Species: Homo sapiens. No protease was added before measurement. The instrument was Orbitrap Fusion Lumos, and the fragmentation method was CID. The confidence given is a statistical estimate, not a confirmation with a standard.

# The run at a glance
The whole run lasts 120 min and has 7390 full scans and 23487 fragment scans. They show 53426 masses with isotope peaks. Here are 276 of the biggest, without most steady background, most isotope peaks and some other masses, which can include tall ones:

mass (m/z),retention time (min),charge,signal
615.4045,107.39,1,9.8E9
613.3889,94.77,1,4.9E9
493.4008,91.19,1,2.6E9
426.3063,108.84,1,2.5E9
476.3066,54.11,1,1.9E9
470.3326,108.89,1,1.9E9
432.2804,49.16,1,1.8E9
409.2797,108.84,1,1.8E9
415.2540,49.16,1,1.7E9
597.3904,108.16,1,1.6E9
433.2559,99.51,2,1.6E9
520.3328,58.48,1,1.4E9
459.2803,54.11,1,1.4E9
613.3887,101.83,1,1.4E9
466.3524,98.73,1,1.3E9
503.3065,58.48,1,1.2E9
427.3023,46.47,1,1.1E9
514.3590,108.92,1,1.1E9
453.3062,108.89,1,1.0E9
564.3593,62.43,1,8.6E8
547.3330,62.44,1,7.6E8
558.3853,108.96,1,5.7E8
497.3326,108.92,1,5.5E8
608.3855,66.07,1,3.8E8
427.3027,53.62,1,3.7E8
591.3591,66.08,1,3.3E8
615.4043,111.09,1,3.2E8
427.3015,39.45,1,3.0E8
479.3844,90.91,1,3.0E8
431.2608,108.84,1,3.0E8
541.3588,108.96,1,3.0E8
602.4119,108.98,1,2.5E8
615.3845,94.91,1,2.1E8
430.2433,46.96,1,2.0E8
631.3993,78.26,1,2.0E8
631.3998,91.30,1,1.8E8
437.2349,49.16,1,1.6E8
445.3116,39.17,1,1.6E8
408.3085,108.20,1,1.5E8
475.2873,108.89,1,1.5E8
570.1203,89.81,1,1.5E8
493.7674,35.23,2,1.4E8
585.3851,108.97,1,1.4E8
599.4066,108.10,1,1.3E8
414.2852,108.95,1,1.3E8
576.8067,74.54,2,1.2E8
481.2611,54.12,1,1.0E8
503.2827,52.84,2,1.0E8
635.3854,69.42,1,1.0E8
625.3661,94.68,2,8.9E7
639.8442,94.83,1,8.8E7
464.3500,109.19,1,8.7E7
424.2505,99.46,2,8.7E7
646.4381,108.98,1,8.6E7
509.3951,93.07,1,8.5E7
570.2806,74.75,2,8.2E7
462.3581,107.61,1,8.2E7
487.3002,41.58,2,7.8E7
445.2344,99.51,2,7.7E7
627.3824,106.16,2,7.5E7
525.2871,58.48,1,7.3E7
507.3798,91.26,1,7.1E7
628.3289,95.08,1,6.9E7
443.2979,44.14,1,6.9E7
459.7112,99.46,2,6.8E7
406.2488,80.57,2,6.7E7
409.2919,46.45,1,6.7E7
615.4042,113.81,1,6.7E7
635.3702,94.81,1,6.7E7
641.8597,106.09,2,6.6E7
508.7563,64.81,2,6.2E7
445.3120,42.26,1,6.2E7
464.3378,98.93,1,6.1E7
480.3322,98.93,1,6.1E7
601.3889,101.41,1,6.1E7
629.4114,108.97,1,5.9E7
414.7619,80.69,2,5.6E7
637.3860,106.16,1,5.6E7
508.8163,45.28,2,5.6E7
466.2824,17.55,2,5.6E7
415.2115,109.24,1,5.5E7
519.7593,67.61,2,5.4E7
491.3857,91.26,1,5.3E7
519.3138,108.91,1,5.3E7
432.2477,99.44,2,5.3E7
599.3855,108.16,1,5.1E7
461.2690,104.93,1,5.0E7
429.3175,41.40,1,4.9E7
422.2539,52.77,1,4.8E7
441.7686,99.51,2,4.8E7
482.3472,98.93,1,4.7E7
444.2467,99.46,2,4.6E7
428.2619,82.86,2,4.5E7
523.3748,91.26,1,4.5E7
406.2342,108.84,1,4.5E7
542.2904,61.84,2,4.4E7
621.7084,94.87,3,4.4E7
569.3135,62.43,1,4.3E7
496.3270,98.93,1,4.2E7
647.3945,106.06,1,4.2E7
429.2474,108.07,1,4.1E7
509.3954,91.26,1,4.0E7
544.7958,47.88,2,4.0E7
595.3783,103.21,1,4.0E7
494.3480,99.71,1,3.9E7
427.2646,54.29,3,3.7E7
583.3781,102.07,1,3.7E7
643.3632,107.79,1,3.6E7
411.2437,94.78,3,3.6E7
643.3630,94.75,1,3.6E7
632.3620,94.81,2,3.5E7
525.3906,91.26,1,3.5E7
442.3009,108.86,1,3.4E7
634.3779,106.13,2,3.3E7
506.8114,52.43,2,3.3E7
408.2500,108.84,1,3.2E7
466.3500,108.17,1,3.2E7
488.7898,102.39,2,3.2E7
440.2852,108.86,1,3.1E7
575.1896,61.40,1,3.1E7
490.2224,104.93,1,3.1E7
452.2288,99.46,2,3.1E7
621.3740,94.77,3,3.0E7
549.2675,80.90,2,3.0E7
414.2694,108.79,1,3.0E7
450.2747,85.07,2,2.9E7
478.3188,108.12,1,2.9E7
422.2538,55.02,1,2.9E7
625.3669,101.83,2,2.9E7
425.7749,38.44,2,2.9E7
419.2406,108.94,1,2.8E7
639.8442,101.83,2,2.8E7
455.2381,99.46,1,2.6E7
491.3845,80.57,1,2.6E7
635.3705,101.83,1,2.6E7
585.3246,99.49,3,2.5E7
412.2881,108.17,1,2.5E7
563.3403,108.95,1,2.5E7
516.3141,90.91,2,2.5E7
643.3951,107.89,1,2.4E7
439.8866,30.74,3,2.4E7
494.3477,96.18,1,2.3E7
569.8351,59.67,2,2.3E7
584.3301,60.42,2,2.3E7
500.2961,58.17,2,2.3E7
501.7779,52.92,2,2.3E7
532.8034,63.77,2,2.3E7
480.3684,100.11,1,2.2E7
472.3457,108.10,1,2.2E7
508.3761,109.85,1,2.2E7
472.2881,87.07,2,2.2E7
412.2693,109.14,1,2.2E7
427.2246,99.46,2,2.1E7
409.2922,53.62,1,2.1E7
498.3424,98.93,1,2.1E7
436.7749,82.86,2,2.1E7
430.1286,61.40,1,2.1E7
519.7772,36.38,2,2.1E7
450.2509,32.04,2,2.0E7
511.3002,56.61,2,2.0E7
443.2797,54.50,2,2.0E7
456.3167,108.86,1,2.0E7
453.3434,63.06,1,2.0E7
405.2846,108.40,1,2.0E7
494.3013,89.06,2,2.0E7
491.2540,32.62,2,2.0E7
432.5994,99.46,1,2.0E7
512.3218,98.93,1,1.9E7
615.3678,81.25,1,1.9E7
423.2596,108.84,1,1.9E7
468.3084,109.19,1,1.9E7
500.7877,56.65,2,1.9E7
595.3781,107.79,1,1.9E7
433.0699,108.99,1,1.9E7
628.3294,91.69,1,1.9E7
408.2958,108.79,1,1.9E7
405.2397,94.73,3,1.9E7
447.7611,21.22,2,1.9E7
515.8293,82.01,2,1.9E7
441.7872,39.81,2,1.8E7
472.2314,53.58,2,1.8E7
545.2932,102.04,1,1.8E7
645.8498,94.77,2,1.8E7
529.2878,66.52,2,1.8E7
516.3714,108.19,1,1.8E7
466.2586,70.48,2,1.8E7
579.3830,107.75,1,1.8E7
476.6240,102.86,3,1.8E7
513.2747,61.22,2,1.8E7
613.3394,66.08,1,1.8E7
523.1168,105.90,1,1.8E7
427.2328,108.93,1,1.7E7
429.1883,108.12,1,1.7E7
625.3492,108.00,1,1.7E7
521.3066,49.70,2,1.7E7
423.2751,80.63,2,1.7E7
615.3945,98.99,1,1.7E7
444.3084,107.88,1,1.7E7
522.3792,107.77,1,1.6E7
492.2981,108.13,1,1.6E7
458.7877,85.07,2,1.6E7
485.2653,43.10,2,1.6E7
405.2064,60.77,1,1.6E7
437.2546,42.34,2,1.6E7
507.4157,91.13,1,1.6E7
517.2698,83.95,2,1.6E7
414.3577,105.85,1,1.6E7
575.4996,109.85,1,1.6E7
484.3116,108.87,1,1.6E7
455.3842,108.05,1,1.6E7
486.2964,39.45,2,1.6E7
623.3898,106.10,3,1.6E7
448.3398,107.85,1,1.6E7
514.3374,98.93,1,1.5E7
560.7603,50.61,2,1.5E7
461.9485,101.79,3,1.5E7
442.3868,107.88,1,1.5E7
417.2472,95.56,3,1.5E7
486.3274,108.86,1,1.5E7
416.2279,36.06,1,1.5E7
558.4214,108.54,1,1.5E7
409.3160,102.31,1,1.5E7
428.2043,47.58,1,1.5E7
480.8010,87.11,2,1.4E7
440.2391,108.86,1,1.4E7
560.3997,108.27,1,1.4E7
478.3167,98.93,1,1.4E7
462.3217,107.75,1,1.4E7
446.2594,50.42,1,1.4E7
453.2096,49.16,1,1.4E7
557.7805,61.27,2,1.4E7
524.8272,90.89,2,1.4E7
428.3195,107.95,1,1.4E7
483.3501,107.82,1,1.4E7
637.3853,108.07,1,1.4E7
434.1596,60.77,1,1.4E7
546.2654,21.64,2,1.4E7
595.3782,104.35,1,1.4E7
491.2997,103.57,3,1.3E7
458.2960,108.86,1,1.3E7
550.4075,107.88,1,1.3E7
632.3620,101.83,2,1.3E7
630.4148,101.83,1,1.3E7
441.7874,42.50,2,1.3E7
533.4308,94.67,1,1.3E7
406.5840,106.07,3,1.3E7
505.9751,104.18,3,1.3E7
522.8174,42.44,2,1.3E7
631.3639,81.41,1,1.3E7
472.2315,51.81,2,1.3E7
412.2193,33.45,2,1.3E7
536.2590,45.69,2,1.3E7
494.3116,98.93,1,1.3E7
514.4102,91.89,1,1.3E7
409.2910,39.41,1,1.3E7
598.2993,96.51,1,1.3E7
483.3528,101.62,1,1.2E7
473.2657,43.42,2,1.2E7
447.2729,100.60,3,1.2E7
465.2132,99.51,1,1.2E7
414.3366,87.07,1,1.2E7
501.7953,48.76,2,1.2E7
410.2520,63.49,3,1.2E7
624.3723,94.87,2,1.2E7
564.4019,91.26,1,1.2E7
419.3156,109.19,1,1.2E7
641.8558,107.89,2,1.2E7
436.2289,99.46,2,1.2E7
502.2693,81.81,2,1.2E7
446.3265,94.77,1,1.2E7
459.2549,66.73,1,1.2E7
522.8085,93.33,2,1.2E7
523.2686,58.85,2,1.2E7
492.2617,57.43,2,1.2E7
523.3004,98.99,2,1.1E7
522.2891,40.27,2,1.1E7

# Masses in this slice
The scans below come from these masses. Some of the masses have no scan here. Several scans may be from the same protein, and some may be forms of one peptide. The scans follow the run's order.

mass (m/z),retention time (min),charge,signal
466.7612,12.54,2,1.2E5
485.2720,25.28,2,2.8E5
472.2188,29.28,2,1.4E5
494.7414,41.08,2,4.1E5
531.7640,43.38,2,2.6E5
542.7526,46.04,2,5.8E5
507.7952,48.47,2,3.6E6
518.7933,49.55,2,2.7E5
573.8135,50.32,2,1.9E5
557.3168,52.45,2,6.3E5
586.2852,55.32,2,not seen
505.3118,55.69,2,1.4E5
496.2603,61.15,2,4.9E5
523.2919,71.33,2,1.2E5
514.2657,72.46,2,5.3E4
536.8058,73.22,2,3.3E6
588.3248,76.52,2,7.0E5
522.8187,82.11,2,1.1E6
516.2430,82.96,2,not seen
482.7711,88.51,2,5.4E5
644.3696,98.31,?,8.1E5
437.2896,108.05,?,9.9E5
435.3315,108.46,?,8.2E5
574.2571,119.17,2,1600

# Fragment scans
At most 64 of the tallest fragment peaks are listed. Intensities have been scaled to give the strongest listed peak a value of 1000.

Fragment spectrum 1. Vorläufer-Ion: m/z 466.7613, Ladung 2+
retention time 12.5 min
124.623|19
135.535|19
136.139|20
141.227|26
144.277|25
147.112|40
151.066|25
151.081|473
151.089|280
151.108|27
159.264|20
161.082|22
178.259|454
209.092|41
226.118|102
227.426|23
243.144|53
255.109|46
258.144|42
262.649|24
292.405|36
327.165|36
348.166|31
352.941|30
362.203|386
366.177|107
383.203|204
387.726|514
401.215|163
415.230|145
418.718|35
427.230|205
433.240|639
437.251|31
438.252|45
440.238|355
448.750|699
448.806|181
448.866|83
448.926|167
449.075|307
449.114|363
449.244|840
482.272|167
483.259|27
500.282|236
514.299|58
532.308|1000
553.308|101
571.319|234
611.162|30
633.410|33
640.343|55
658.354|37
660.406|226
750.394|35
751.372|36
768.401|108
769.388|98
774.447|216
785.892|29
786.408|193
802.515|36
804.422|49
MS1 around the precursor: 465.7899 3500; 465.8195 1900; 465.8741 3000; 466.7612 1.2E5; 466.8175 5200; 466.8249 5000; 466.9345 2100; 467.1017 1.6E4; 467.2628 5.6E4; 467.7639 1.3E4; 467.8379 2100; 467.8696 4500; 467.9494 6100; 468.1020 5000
Call: GTNKVASQK [99%]
Fragment matches: y1+ at 147.112, y3+ at 362.203, y4+ at 433.240, y5+ at 532.308, y6+ at 660.406, y7+ at 774.447, y7++ at 387.726, y8++ at 438.252, b4+ at 401.215, b5+ at 500.282, b6+ at 571.319, b7+ at 658.354, b8+ at 786.408, y2-NH3+ at 258.144, y4-H2O+ at 415.230, y5-H2O+ at 514.299, b3-H2O+ at 255.109, b4-H2O+ at 383.203, b5-H2O+ at 482.272, b5-NH3+ at 483.259, b6-H2O+ at 553.308, b7-H2O+ at 640.343, b8-H2O+ at 768.401, b8-NH3+ at 769.388, internal NK at 243.144

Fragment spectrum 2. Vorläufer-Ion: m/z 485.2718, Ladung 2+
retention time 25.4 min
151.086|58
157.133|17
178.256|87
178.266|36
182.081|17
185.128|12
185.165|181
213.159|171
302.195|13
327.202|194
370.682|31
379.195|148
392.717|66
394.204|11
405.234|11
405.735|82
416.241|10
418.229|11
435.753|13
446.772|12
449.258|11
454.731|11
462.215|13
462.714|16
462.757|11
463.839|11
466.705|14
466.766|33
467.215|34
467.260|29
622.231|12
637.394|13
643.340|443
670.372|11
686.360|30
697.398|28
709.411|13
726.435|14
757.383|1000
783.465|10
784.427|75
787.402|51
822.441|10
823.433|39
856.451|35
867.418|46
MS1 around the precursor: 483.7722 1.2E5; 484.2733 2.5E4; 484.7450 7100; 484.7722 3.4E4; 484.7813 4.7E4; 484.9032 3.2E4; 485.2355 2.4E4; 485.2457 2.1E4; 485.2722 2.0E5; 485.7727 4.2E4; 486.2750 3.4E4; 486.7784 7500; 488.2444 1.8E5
Call: IVNPQAAEK [99%]
Fragment matches: y4+ at 418.229, y6+ at 643.340, y7+ at 757.383, y7++ at 379.195, y8+ at 856.451, b2+ at 213.159, b3+ at 327.202, b8+ at 823.433, y7-NH3++ at 370.682, a2+ at 185.165

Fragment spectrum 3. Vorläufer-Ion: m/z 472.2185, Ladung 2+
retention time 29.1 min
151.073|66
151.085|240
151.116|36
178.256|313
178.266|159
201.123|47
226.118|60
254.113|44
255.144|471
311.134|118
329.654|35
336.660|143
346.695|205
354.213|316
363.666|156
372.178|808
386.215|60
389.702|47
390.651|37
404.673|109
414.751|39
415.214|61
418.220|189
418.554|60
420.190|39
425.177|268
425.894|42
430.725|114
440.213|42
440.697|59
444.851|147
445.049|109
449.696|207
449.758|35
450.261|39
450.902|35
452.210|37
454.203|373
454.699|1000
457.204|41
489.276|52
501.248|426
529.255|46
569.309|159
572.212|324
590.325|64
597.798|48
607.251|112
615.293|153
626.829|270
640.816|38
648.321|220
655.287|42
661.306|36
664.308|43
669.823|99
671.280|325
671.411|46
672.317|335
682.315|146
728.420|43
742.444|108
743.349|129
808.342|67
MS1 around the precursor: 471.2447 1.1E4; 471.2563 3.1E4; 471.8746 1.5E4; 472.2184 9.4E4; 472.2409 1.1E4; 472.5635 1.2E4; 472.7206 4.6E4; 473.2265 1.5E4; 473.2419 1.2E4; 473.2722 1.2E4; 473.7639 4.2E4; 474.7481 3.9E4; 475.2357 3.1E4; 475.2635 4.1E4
Call: EAAGNM[Oxidation]VHV [99%]
Fragment matches: y2+ at 255.144, y3+ at 354.213, y4+ at 501.248, y5+ at 615.293, y6+ at 672.317, y6++ at 336.660, y7+ at 743.349, y7++ at 372.178, y6-NH3+ at 655.287, y7-NH3++ at 363.666, b3-H2O+ at 254.113, b4-H2O+ at 311.134, b5-H2O+ at 425.177, b6-H2O+ at 572.212, b7-H2O+ at 671.280, b8-H2O+ at 808.342, b8-H2O++ at 404.673

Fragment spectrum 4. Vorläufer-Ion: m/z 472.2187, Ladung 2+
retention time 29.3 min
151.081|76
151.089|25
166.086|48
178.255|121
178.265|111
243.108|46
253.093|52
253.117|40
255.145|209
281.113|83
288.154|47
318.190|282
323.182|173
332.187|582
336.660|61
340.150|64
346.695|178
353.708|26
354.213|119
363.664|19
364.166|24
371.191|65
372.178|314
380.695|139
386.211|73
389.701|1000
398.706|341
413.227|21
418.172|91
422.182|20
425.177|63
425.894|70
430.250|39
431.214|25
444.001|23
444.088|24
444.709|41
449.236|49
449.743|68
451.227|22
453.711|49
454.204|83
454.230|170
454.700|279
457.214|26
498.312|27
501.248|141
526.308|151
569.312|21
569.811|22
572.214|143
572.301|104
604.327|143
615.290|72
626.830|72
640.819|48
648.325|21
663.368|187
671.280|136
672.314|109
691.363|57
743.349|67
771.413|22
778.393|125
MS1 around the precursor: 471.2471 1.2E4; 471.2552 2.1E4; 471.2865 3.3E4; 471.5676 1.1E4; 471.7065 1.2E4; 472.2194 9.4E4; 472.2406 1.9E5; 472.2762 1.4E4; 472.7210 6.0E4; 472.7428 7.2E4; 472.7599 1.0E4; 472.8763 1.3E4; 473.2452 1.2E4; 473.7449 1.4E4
Same precursor as scan 3 and at about the same time. Shared peaks include scan 3's y2+, y3+, y4+, y5+, y6+, y6++, y7+ and y7++.
Call: EAAGNM[Oxidation]VHV [99%]
Fragment matches: y2+ at 255.145, y3+ at 354.213, y4+ at 501.248, y5+ at 615.290, y6+ at 672.314, y6++ at 336.660, y7+ at 743.349, y7++ at 372.178, y7-NH3++ at 363.664, b5-H2O+ at 425.177, b6-H2O+ at 572.214, b7-H2O+ at 671.280, internal AGN at 243.108, internal GNM[Oxidation]V at 418.172
Likely co-fragmented peptide: KSSTTVSSF [z=2] - y1+ at 166.086, y2+ at 253.117, y3+ at 340.150, b6+ at 604.327, b7+ at 691.363, b8+ at 778.393

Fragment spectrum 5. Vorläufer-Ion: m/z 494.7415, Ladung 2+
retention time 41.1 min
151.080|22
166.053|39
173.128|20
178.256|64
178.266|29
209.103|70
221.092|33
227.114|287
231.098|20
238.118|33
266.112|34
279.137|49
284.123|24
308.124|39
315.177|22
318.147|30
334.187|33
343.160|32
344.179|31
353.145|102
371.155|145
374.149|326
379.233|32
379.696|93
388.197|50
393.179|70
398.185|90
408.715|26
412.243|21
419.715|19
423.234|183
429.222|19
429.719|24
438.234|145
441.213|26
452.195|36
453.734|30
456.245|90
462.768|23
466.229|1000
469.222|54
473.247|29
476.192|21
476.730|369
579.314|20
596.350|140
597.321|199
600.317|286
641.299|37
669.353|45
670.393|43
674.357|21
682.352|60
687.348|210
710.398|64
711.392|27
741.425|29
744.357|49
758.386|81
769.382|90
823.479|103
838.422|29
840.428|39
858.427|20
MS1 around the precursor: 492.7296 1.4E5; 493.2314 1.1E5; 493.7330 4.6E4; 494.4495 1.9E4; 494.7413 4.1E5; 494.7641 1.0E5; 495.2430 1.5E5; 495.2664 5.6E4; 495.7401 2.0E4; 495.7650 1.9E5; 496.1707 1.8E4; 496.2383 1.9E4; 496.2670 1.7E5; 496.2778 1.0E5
Call: ETASILM[Oxidation]HA [99%]
Fragment matches: y2+ at 227.114, y3+ at 374.149, y5+ at 600.317, y6+ at 687.348, y6++ at 344.179, y7+ at 758.386, y7++ at 379.696, b2+ at 231.098, y2-H2O+ at 209.103, y4-CH4SO+ at 423.234, y4-H2O+ at 469.222, b3-H2O+ at 284.123, b4-H2O+ at 371.155, b6-H2O+ at 597.321, b7-H2O+ at 744.357, b8-H2O++ at 441.213, internal LM[Oxidation]H at 398.185

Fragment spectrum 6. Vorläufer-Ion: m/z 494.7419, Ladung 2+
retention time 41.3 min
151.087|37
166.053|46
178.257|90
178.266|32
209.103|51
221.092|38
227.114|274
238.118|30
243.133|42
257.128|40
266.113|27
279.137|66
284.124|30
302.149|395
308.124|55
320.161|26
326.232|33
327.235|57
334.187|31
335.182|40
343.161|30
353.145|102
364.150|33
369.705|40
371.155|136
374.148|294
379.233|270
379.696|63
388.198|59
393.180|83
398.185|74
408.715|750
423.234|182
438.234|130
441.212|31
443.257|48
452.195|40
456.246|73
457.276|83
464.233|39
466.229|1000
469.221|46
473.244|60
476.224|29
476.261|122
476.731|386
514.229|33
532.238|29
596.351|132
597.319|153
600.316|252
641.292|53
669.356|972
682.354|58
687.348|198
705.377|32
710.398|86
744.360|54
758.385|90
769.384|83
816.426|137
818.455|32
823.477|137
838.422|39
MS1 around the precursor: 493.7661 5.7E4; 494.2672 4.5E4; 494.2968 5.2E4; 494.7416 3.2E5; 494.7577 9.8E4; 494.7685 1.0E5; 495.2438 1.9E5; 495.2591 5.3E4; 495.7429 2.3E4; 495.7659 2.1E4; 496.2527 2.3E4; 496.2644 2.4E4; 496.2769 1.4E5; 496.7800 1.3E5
The same precursor as scan 5 and at about the same time. Recurring here: that scan's y2+, y3+, y5+, y6+, y7+ and y7++.
Call: ETASILM[Oxidation]HA [99%]
Fragment matches: y2+ at 227.114, y3+ at 374.148, y5+ at 600.316, y6+ at 687.348, y7+ at 758.385, y7++ at 379.696, y2-H2O+ at 209.103, y4-CH4SO+ at 423.234, y4-H2O+ at 469.221, b3-H2O+ at 284.124, b4-H2O+ at 371.155, b6-H2O+ at 597.319, b7-H2O+ at 744.360, b8-H2O++ at 441.212

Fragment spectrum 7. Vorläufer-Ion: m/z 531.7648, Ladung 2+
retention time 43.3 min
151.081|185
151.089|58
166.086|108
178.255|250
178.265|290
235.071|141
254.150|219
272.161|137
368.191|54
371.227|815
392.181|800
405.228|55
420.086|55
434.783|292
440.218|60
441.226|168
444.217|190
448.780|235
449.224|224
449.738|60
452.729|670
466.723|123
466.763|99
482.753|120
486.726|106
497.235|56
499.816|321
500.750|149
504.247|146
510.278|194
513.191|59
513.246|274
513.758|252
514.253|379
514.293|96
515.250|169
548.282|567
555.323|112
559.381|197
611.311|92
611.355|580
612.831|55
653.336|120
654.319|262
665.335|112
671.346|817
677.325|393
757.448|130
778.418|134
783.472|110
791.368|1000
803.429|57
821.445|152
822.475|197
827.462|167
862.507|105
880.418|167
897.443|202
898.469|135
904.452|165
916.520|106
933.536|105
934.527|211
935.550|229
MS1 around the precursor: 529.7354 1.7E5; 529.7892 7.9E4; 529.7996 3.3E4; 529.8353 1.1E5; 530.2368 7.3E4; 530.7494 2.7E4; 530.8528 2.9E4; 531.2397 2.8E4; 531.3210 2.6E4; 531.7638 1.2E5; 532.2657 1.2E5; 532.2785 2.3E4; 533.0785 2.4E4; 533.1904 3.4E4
Call: GTINERPEF [99%]
Fragment matches: y1+ at 166.086, y3+ at 392.181, y4+ at 548.282, y5+ at 677.325, y6+ at 791.368, y7+ at 904.452, y7++ at 452.729, b3+ at 272.161, b5+ at 515.250, b6+ at 671.346, b8+ at 897.443, b8++ at 449.224, y7-NH3++ at 444.217, b3-H2O+ at 254.150, b4-H2O+ at 368.191, b5-H2O+ at 497.235, b6-H2O+ at 653.336, b6-NH3+ at 654.319, b8-NH3+ at 880.418, b8-H2O++ at 440.218

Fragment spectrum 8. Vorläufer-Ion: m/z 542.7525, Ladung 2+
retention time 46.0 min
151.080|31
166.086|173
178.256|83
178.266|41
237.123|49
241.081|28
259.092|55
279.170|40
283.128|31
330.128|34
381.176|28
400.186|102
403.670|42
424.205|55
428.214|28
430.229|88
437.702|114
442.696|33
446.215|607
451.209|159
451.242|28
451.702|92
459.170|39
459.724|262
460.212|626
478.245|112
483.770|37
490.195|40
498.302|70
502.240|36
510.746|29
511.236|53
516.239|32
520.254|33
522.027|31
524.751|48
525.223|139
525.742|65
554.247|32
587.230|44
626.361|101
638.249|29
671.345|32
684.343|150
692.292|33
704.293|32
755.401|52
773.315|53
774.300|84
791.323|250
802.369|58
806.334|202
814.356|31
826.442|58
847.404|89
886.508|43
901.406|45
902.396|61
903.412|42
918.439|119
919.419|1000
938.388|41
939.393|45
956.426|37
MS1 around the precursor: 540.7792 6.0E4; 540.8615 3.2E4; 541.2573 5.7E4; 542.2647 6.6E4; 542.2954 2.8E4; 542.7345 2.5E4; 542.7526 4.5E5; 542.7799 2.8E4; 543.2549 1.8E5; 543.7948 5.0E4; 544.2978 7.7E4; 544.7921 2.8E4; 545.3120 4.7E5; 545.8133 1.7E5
Call: KTAEDM[Oxidation]NLF [99%]
Fragment matches: y1+ at 166.086, y2+ at 279.170, b4+ at 430.229, b6+ at 692.292, b7+ at 806.334, b7++ at 403.670, b8+ at 919.419, b8++ at 460.212, y5-NH3+ at 638.249, y8-H2O+ at 938.388, b8-H2O+ at 901.406, b8-NH3+ at 902.396, b8-H2O++ at 451.209, b8-NH3++ at 451.702, internal DM[Oxidation]NL at 490.195, y8-H2O+ isotope at 939.393
Likely co-fragmented peptide: RENNAVYAF [z=2] - y2+ at 237.123, y3+ at 400.186, b6+ at 684.343, b7+ at 847.404, b8+ at 918.439

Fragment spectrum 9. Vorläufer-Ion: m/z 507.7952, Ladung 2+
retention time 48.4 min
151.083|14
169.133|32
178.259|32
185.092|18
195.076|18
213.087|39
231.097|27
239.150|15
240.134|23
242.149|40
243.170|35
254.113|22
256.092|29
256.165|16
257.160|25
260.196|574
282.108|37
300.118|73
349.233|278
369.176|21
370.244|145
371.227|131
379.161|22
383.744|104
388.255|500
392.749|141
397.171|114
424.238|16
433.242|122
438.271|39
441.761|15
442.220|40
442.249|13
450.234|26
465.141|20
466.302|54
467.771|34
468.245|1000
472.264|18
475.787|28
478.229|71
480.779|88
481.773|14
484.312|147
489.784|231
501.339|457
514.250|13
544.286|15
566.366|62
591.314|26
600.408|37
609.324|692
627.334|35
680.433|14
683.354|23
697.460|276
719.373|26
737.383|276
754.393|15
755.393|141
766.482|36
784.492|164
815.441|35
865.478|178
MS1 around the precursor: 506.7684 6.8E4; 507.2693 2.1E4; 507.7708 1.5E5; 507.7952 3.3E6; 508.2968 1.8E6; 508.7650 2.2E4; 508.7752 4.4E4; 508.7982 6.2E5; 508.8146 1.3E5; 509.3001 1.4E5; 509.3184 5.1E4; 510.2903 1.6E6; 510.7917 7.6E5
Call: ETSPVLQKL [99%]
Fragment matches: y2+ at 260.196, y3+ at 388.255, y4+ at 501.339, y5+ at 600.408, y6+ at 697.460, y6++ at 349.233, y7+ at 784.492, y7++ at 392.749, b2+ at 231.097, b5+ at 514.250, b6+ at 627.334, b7+ at 755.393, b8++ at 442.249, y2-NH3+ at 243.170, y3-H2O+ at 370.244, y3-NH3+ at 371.227, y4-NH3+ at 484.312, y6-NH3+ at 680.433, y7-H2O+ at 766.482, y7-H2O++ at 383.744, b2-H2O+ at 213.087, b3-H2O+ at 300.118, b4-H2O+ at 397.171, b6-H2O+ at 609.324, b7-H2O+ at 737.383, b8-H2O+ at 865.478, b8-H2O++ at 433.242, internal SP at 185.092, internal LQ at 242.149, internal QK at 257.160, internal PVLQ at 438.271, internal PVLQK at 566.366

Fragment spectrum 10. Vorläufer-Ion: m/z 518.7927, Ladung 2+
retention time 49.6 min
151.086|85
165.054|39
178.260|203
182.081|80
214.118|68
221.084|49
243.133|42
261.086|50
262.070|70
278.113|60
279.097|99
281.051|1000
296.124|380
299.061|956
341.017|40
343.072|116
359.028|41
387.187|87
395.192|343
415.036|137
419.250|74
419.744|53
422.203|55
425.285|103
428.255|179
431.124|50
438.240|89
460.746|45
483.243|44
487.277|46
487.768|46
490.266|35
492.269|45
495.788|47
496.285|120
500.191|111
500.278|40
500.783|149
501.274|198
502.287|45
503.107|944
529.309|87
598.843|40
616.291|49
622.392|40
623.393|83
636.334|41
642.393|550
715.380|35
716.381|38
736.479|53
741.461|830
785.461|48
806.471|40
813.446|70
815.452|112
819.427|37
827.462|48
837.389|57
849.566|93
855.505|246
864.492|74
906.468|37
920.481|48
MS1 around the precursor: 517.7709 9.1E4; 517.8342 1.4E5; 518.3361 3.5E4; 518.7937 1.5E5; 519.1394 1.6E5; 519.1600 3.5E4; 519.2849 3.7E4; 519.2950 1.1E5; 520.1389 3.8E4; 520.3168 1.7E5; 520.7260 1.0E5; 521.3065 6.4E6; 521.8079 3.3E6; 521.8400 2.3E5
Call: ATSRLLVNY [99%]
Fragment matches: y1+ at 182.081, y2+ at 296.124, y3+ at 395.192, y7+ at 864.492, b5+ at 529.309, b6+ at 642.393, b7+ at 741.461, b8+ at 855.505, b8++ at 428.255, y2-H2O+ at 278.113, y2-NH3+ at 279.097, y4-H2O+ at 490.266, b8-H2O++ at 419.250, b8-NH3++ at 419.744

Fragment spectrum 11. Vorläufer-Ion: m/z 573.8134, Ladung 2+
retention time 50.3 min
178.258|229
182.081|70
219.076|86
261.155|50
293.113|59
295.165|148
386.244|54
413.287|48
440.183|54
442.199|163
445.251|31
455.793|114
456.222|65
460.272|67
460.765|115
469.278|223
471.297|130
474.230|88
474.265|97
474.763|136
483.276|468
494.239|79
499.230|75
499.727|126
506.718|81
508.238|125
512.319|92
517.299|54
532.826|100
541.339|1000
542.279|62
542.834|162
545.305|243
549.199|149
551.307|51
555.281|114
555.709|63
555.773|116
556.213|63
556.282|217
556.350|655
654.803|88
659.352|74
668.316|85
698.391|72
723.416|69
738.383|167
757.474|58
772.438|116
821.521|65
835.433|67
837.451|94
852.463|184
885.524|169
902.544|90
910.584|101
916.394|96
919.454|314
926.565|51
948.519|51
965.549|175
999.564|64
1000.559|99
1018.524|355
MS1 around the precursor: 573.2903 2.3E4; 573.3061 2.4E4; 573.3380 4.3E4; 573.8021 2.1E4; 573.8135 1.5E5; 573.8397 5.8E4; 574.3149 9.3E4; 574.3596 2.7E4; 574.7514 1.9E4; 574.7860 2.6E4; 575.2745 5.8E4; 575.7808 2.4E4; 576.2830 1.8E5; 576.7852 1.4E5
Call: KVGKFYELY [99%]
Fragment matches: y1+ at 182.081, y2+ at 295.165, y7+ at 919.454, y8+ at 1018.524, b4+ at 413.287, b6+ at 723.416, b7+ at 852.463, b8+ at 965.549, b8++ at 483.276, b7-NH3+ at 835.433, b8-NH3+ at 948.519, b8-H2O++ at 474.265, b8-NH3++ at 474.763, internal FYE at 440.183

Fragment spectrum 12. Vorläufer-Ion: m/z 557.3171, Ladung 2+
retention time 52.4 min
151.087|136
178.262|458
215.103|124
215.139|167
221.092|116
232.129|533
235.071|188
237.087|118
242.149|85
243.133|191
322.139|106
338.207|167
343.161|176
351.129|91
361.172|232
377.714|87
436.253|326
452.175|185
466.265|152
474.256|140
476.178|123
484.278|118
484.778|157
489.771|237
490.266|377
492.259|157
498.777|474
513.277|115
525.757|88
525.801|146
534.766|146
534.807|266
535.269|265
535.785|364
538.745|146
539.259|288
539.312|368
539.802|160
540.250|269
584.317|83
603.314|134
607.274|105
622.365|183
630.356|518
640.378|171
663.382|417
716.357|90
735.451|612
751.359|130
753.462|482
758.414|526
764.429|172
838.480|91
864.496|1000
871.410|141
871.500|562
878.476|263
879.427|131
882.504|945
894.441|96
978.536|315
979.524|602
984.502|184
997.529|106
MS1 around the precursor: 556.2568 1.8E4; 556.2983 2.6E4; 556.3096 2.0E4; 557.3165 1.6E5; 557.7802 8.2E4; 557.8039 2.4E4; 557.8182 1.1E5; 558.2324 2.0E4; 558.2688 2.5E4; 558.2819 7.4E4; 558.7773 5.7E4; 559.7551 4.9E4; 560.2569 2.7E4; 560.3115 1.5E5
Call: EIIQRIENV [99%]
Fragment matches: y2+ at 232.129, y3+ at 361.172, y4+ at 474.256, y5+ at 630.356, y6+ at 758.414, y7+ at 871.500, y7++ at 436.253, b2+ at 243.133, b4+ at 484.278, b5+ at 640.378, b6+ at 753.462, b7+ at 882.504, b8++ at 498.777, y2-NH3+ at 215.103, y3-H2O+ at 343.161, b3-H2O+ at 338.207, b4-H2O+ at 466.265, b5-H2O+ at 622.365, b6-H2O+ at 735.451, b7-H2O+ at 864.496, b8-H2O+ at 978.536, b8-NH3+ at 979.524, b8-H2O++ at 489.771, b8-NH3++ at 490.266, a2+ at 215.139, internal IQ at 242.149, internal RIEN at 513.277

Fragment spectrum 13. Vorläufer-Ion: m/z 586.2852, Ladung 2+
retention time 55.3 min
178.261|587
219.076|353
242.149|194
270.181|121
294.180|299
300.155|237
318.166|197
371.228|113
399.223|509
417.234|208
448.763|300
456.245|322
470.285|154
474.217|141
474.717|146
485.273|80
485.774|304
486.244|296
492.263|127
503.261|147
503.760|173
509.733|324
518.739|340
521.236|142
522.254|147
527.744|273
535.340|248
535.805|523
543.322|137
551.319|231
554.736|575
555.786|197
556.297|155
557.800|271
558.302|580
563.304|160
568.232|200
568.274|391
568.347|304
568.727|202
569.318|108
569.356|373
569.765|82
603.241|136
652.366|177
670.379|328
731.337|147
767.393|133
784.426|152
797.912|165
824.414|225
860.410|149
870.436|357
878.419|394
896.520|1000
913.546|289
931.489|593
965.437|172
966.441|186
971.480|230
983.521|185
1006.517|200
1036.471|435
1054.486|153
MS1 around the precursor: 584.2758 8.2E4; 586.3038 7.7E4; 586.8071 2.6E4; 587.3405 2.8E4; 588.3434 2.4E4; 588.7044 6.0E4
Call: EAFGDTKFSAV [99%]
Fragment matches: y5+ at 551.319, y6+ at 652.366, y7+ at 767.393, y8+ at 824.414, y9+ at 971.480, y9++ at 486.244, b10+ at 1054.486, b10++ at 527.744, b6-H2O+ at 603.241, b7-H2O+ at 731.337, b9-H2O+ at 965.437, b10-H2O+ at 1036.471, b10-H2O++ at 518.739, b9-H2O+ isotope at 966.441
Likely co-fragmented peptide: TSLGYEVQKF [z=2] - y2+ at 294.180, b5+ at 522.254, y7+ at 870.436, y8+ at 983.521, b9+ at 1006.517

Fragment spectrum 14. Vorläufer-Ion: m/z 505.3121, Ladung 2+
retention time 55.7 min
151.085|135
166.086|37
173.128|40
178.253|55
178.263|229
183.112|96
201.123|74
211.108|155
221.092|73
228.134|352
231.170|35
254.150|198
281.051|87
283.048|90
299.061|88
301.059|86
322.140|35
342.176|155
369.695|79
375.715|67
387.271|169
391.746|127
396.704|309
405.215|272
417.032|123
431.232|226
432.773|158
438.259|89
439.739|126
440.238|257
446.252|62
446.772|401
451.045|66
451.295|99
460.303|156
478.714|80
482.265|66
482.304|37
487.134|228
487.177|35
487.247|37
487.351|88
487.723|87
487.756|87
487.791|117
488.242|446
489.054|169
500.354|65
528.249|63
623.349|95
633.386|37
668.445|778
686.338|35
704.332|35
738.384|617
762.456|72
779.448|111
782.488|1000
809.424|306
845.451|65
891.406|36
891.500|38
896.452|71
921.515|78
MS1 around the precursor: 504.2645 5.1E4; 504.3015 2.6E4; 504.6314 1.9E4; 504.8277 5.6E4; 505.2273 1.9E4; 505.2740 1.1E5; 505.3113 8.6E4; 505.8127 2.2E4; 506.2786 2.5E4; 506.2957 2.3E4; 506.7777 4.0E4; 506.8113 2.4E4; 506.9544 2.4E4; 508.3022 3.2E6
Call: VQNPALRLV [99%]
Fragment matches: y2+ at 231.170, y3+ at 387.271, y4+ at 500.354, y6+ at 668.445, y7+ at 782.488, y7++ at 391.746, b2+ at 228.134, b3+ at 342.176, b6+ at 623.349, b7+ at 779.448, b8++ at 446.772, b2-NH3+ at 211.108, b8-NH3++ at 438.259

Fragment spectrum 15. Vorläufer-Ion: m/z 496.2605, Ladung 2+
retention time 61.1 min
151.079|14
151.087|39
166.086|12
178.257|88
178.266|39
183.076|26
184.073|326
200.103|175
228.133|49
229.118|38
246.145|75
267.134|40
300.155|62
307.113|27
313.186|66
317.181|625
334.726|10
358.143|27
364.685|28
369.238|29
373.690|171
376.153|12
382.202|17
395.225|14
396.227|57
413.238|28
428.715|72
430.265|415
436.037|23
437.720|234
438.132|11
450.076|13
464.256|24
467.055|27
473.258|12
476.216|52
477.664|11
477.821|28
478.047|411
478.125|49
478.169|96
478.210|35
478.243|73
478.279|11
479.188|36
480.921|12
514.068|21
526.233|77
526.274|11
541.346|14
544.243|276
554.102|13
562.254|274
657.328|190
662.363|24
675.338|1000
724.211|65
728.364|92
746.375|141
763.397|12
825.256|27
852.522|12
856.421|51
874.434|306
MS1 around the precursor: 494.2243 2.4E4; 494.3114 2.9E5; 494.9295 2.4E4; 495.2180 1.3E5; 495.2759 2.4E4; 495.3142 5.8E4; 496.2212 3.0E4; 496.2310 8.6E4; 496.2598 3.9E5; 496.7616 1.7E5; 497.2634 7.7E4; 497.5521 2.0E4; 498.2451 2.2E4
Call: EVM[Oxidation]SVIAQV [99%]
Fragment matches: y2+ at 246.145, y3+ at 317.181, y4+ at 430.265, y7+ at 763.397, b2+ at 229.118, b3+ at 376.153, b5+ at 562.254, b6+ at 675.338, b7+ at 746.375, b8+ at 874.434, y2-H2O+ at 228.133, y3-NH3+ at 300.155, y4-NH3+ at 413.238, b3-H2O+ at 358.143, b5-H2O+ at 544.243, b6-H2O+ at 657.328, b7-H2O+ at 728.364, b8-H2O+ at 856.421, internal AQ at 200.103, internal IAQ at 313.186

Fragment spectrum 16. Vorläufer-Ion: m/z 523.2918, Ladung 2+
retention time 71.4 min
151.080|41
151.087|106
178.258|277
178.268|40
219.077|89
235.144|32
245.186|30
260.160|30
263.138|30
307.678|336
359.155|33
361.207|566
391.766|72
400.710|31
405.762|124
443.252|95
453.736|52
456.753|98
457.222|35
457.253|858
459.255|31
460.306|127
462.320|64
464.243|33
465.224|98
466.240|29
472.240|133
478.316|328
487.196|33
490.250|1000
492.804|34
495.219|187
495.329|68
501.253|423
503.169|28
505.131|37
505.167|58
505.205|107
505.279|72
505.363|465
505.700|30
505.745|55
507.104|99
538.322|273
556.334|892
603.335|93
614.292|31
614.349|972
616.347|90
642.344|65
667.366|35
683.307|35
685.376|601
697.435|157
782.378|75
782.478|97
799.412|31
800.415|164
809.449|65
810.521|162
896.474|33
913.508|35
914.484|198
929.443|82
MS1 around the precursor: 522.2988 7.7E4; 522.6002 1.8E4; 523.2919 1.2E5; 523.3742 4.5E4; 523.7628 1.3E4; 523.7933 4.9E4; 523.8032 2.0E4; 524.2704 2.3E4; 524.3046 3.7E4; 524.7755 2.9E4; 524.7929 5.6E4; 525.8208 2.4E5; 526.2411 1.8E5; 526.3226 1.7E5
Call: ETVLIETQL [98%]
Fragment matches: y2+ at 260.160, y3+ at 361.207, y4+ at 490.250, y5+ at 603.335, b4+ at 443.252, b5+ at 556.334, b6+ at 685.376, b8+ at 914.484, y4-H2O+ at 472.240, b5-H2O+ at 538.322, b6-H2O+ at 667.366, b8-H2O+ at 896.474, internal ETQ at 359.155

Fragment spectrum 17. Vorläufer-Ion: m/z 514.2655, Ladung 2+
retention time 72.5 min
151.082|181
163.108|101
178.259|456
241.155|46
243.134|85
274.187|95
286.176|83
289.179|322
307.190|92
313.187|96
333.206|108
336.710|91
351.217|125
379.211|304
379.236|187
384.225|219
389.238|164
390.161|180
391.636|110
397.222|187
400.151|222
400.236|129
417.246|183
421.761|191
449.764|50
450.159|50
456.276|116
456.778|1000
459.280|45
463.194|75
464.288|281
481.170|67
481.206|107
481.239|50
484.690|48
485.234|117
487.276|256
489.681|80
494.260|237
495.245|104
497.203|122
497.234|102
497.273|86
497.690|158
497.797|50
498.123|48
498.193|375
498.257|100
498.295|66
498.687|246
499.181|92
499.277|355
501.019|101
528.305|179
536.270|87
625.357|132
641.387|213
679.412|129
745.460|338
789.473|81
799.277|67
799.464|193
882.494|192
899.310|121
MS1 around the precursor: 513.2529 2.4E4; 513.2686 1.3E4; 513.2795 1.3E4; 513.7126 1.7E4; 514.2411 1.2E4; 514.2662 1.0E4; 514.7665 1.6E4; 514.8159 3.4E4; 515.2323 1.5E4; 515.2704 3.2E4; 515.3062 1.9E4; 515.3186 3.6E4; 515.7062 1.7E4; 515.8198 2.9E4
Call: none found

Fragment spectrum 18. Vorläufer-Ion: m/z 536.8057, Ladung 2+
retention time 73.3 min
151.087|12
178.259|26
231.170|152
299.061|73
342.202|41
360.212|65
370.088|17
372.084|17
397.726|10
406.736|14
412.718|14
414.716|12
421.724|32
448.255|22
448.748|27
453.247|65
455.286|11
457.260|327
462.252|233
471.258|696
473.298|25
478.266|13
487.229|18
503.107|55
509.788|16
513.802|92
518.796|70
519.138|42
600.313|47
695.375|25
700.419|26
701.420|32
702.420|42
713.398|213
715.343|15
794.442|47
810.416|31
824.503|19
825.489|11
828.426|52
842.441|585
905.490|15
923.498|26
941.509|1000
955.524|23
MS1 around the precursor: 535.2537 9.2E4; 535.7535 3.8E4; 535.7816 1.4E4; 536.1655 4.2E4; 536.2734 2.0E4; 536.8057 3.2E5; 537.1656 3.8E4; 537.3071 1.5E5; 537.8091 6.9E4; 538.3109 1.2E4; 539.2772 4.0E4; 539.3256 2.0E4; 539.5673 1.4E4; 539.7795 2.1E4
Call: FTTHILEVI [99%]
Fragment matches: y2+ at 231.170, y3+ at 360.212, y4+ at 473.298, b4+ at 487.229, b5+ at 600.313, b6+ at 713.398, b7+ at 842.441, b7++ at 421.724, b8+ at 941.509, b8++ at 471.258, y3-H2O+ at 342.202, y4-H2O+ at 455.286, b7-H2O++ at 412.718, b8-H2O+ at 923.498, b8-H2O++ at 462.252, internal TTHI at 453.247

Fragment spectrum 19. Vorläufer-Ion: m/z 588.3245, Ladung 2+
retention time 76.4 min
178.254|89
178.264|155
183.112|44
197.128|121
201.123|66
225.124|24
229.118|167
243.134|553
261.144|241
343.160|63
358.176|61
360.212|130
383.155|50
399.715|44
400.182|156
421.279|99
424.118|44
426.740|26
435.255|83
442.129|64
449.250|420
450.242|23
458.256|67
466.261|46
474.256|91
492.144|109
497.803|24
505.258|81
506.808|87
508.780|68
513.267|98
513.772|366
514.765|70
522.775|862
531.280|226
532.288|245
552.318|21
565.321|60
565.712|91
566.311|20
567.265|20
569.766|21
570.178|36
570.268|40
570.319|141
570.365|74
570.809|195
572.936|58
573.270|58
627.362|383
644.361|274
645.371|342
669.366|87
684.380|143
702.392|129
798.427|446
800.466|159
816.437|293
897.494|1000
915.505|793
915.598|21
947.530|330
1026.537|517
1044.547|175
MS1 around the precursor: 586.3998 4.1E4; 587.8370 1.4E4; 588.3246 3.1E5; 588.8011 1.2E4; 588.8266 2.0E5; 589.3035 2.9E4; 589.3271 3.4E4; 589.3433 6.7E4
Call: EVFRIGNVEI [99%]
Fragment matches: y2+ at 261.144, y3+ at 360.212, y4+ at 474.256, y5+ at 531.280, y6+ at 644.361, y7+ at 800.466, y8+ at 947.530, b2+ at 229.118, b4+ at 532.288, b5+ at 645.371, b6+ at 702.392, b7+ at 816.437, b8+ at 915.505, b8++ at 458.256, b9+ at 1044.547, b9++ at 522.775, y2-H2O+ at 243.134, y5-H2O+ at 513.267, b3-H2O+ at 358.176, b5-H2O+ at 627.362, b6-H2O+ at 684.380, b7-H2O+ at 798.427, b7-H2O++ at 399.715, b8-H2O+ at 897.494, b8-H2O++ at 449.250, b9-H2O+ at 1026.537, b9-H2O++ at 513.772, a2+ at 201.123, internal NVE at 343.160, internal GNVE at 400.182

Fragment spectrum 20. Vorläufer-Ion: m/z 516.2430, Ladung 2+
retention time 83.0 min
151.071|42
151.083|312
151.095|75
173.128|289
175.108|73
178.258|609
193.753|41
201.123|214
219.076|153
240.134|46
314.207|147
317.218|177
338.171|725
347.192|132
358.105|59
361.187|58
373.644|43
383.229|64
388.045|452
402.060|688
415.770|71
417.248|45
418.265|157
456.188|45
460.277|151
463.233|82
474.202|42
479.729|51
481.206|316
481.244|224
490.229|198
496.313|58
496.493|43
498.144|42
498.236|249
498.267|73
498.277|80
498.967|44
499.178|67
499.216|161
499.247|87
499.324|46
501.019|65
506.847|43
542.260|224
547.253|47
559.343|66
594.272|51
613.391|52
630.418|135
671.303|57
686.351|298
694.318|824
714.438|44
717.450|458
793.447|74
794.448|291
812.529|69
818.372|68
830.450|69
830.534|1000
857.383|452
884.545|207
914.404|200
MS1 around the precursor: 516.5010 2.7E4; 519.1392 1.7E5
Call: NVFEGFYGV [99%]
Fragment matches: y2+ at 175.108, y3+ at 338.171, y5+ at 542.260, y6+ at 671.303, y7+ at 818.372, b3+ at 361.187, b4+ at 490.229, b5+ at 547.253, b6+ at 694.318, b7+ at 857.383, b8+ at 914.404, internal FEGF at 481.206
Likely co-fragmented peptide: ESAWVLTNI [z=2] - y3+ at 347.192, y4+ at 460.277, b4+ at 474.202, y5+ at 559.343, b6+ at 686.351

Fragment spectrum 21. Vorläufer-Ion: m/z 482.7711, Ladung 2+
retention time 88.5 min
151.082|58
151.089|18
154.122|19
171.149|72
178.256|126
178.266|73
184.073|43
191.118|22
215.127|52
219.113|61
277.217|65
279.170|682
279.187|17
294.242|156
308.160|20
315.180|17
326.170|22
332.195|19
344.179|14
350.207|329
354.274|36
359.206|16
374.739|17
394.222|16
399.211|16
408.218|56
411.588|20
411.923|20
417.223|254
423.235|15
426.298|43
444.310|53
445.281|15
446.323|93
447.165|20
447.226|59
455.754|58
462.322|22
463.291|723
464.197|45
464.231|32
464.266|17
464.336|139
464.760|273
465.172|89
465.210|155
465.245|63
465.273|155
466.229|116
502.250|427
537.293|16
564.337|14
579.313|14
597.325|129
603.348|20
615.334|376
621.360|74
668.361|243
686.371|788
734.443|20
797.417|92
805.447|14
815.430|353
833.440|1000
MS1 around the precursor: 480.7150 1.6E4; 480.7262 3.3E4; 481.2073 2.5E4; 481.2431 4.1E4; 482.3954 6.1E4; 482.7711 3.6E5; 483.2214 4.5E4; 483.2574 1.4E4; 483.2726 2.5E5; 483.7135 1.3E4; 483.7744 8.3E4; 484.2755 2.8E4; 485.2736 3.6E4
Call: ETIGTLAFL [99%]
Fragment matches: y2+ at 279.170, y3+ at 350.207, y4+ at 463.291, y5+ at 564.337, y6+ at 621.360, y7+ at 734.443, b3+ at 344.179, b5+ at 502.250, b6+ at 615.334, b7+ at 686.371, b8+ at 833.440, y3-H2O+ at 332.195, y4-H2O+ at 445.281, y6-H2O+ at 603.348, b3-H2O+ at 326.170, b6-H2O+ at 597.325, b7-H2O+ at 668.361, b8-H2O+ at 815.430, a8+ at 805.447, internal AF-CO at 191.118, internal AF at 219.113

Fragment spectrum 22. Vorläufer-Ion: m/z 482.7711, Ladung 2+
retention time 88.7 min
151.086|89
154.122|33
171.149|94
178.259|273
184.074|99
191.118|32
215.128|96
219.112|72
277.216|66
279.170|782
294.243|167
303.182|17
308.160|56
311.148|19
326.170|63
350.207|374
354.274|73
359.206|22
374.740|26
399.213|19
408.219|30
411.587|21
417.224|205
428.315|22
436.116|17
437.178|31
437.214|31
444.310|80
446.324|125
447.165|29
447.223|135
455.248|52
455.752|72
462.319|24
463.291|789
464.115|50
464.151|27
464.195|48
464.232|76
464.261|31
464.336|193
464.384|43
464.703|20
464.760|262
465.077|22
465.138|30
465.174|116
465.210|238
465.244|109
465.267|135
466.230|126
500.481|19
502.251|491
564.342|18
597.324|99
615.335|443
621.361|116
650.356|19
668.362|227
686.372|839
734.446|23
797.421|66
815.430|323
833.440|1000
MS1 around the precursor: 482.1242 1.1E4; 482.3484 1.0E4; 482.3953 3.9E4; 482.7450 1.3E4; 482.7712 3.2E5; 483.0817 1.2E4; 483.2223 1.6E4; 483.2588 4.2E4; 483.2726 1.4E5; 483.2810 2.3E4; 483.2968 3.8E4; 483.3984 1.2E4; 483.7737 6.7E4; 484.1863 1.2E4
The same precursor as scan 21 and at about the same time. Shared peaks include that scan's b7+, b8+, y2+, y3+, y4+, y5+, y6+ and y7+.
Call: ETIGTLAFL [99%]
Fragment matches: y2+ at 279.170, y3+ at 350.207, y4+ at 463.291, y5+ at 564.342, y6+ at 621.361, y7+ at 734.446, b5+ at 502.251, b6+ at 615.335, b7+ at 686.372, b8+ at 833.440, b3-H2O+ at 326.170, b6-H2O+ at 597.324, b7-H2O+ at 668.362, b8-H2O+ at 815.430, internal AF-CO at 191.118, internal AF at 219.112

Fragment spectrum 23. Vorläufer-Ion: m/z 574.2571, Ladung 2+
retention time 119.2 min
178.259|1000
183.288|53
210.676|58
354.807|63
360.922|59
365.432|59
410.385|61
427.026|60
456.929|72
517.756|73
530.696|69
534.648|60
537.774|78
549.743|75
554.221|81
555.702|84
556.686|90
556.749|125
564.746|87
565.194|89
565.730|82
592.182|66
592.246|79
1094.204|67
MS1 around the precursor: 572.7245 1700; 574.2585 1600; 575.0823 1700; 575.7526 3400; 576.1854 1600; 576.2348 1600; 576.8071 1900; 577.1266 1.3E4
Call: unassigned

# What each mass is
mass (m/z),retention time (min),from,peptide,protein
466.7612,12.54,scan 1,GTNKVASQK,CNN3
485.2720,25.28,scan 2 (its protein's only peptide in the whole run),IVNPQAAEK,PRPF31 (rests on one peptide)
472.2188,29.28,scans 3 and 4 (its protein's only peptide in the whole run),EAAGNM[Oxidation]VHV,TMEM240 (rests on one peptide)
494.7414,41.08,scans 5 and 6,ETASILM[Oxidation]HA,MSH6
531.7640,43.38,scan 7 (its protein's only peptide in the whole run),GTINERPEF,PAN3 (rests on one peptide)
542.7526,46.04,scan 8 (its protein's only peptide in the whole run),KTAEDM[Oxidation]NLF,FADS2 (rests on one peptide)
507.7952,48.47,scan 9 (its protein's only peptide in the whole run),ETSPVLQKL,DROSHA (rests on one peptide)
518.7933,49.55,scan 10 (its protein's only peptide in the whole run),ATSRLLVNY,GALC (rests on one peptide)
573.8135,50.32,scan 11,KVGKFYELY,MSH6
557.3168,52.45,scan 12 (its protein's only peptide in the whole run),EIIQRIENV,PAIP1 (rests on one peptide)
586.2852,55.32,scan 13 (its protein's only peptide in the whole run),EAFGDTKFSAV,TRIM28 (rests on one peptide)
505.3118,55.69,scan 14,VQNPALRLV,GCN1
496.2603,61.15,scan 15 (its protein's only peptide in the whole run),EVM[Oxidation]SVIAQV,ALPK1 (rests on one peptide)
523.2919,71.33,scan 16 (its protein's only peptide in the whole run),ETVLIETQL,C8orf76 (or a close relative) (rests on one peptide)
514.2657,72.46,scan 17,unassigned,-
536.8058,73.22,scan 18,FTTHILEVI,RPA2
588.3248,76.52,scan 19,EVFRIGNVEI,RPA2
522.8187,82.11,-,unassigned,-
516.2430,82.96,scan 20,NVFEGFYGV,FLVCR1
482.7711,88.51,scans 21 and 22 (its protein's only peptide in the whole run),ETIGTLAFL,UBE4A (rests on one peptide)
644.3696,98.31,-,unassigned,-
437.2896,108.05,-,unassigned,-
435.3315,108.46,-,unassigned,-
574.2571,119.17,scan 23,unassigned,-

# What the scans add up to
- Scans 5, 6 and 11: 2 peptides of DNA mismatch repair protein Msh6 (MSH6, P52701). These scans cover residues 428-436 and 1196-1204 of its 1360 residues.
- Scans 18 and 19: 2 peptides of Replication protein A 32 kDa subunit (RPA2, P15927). These scans cover residues 62-71 and 155-163 of its 270 residues.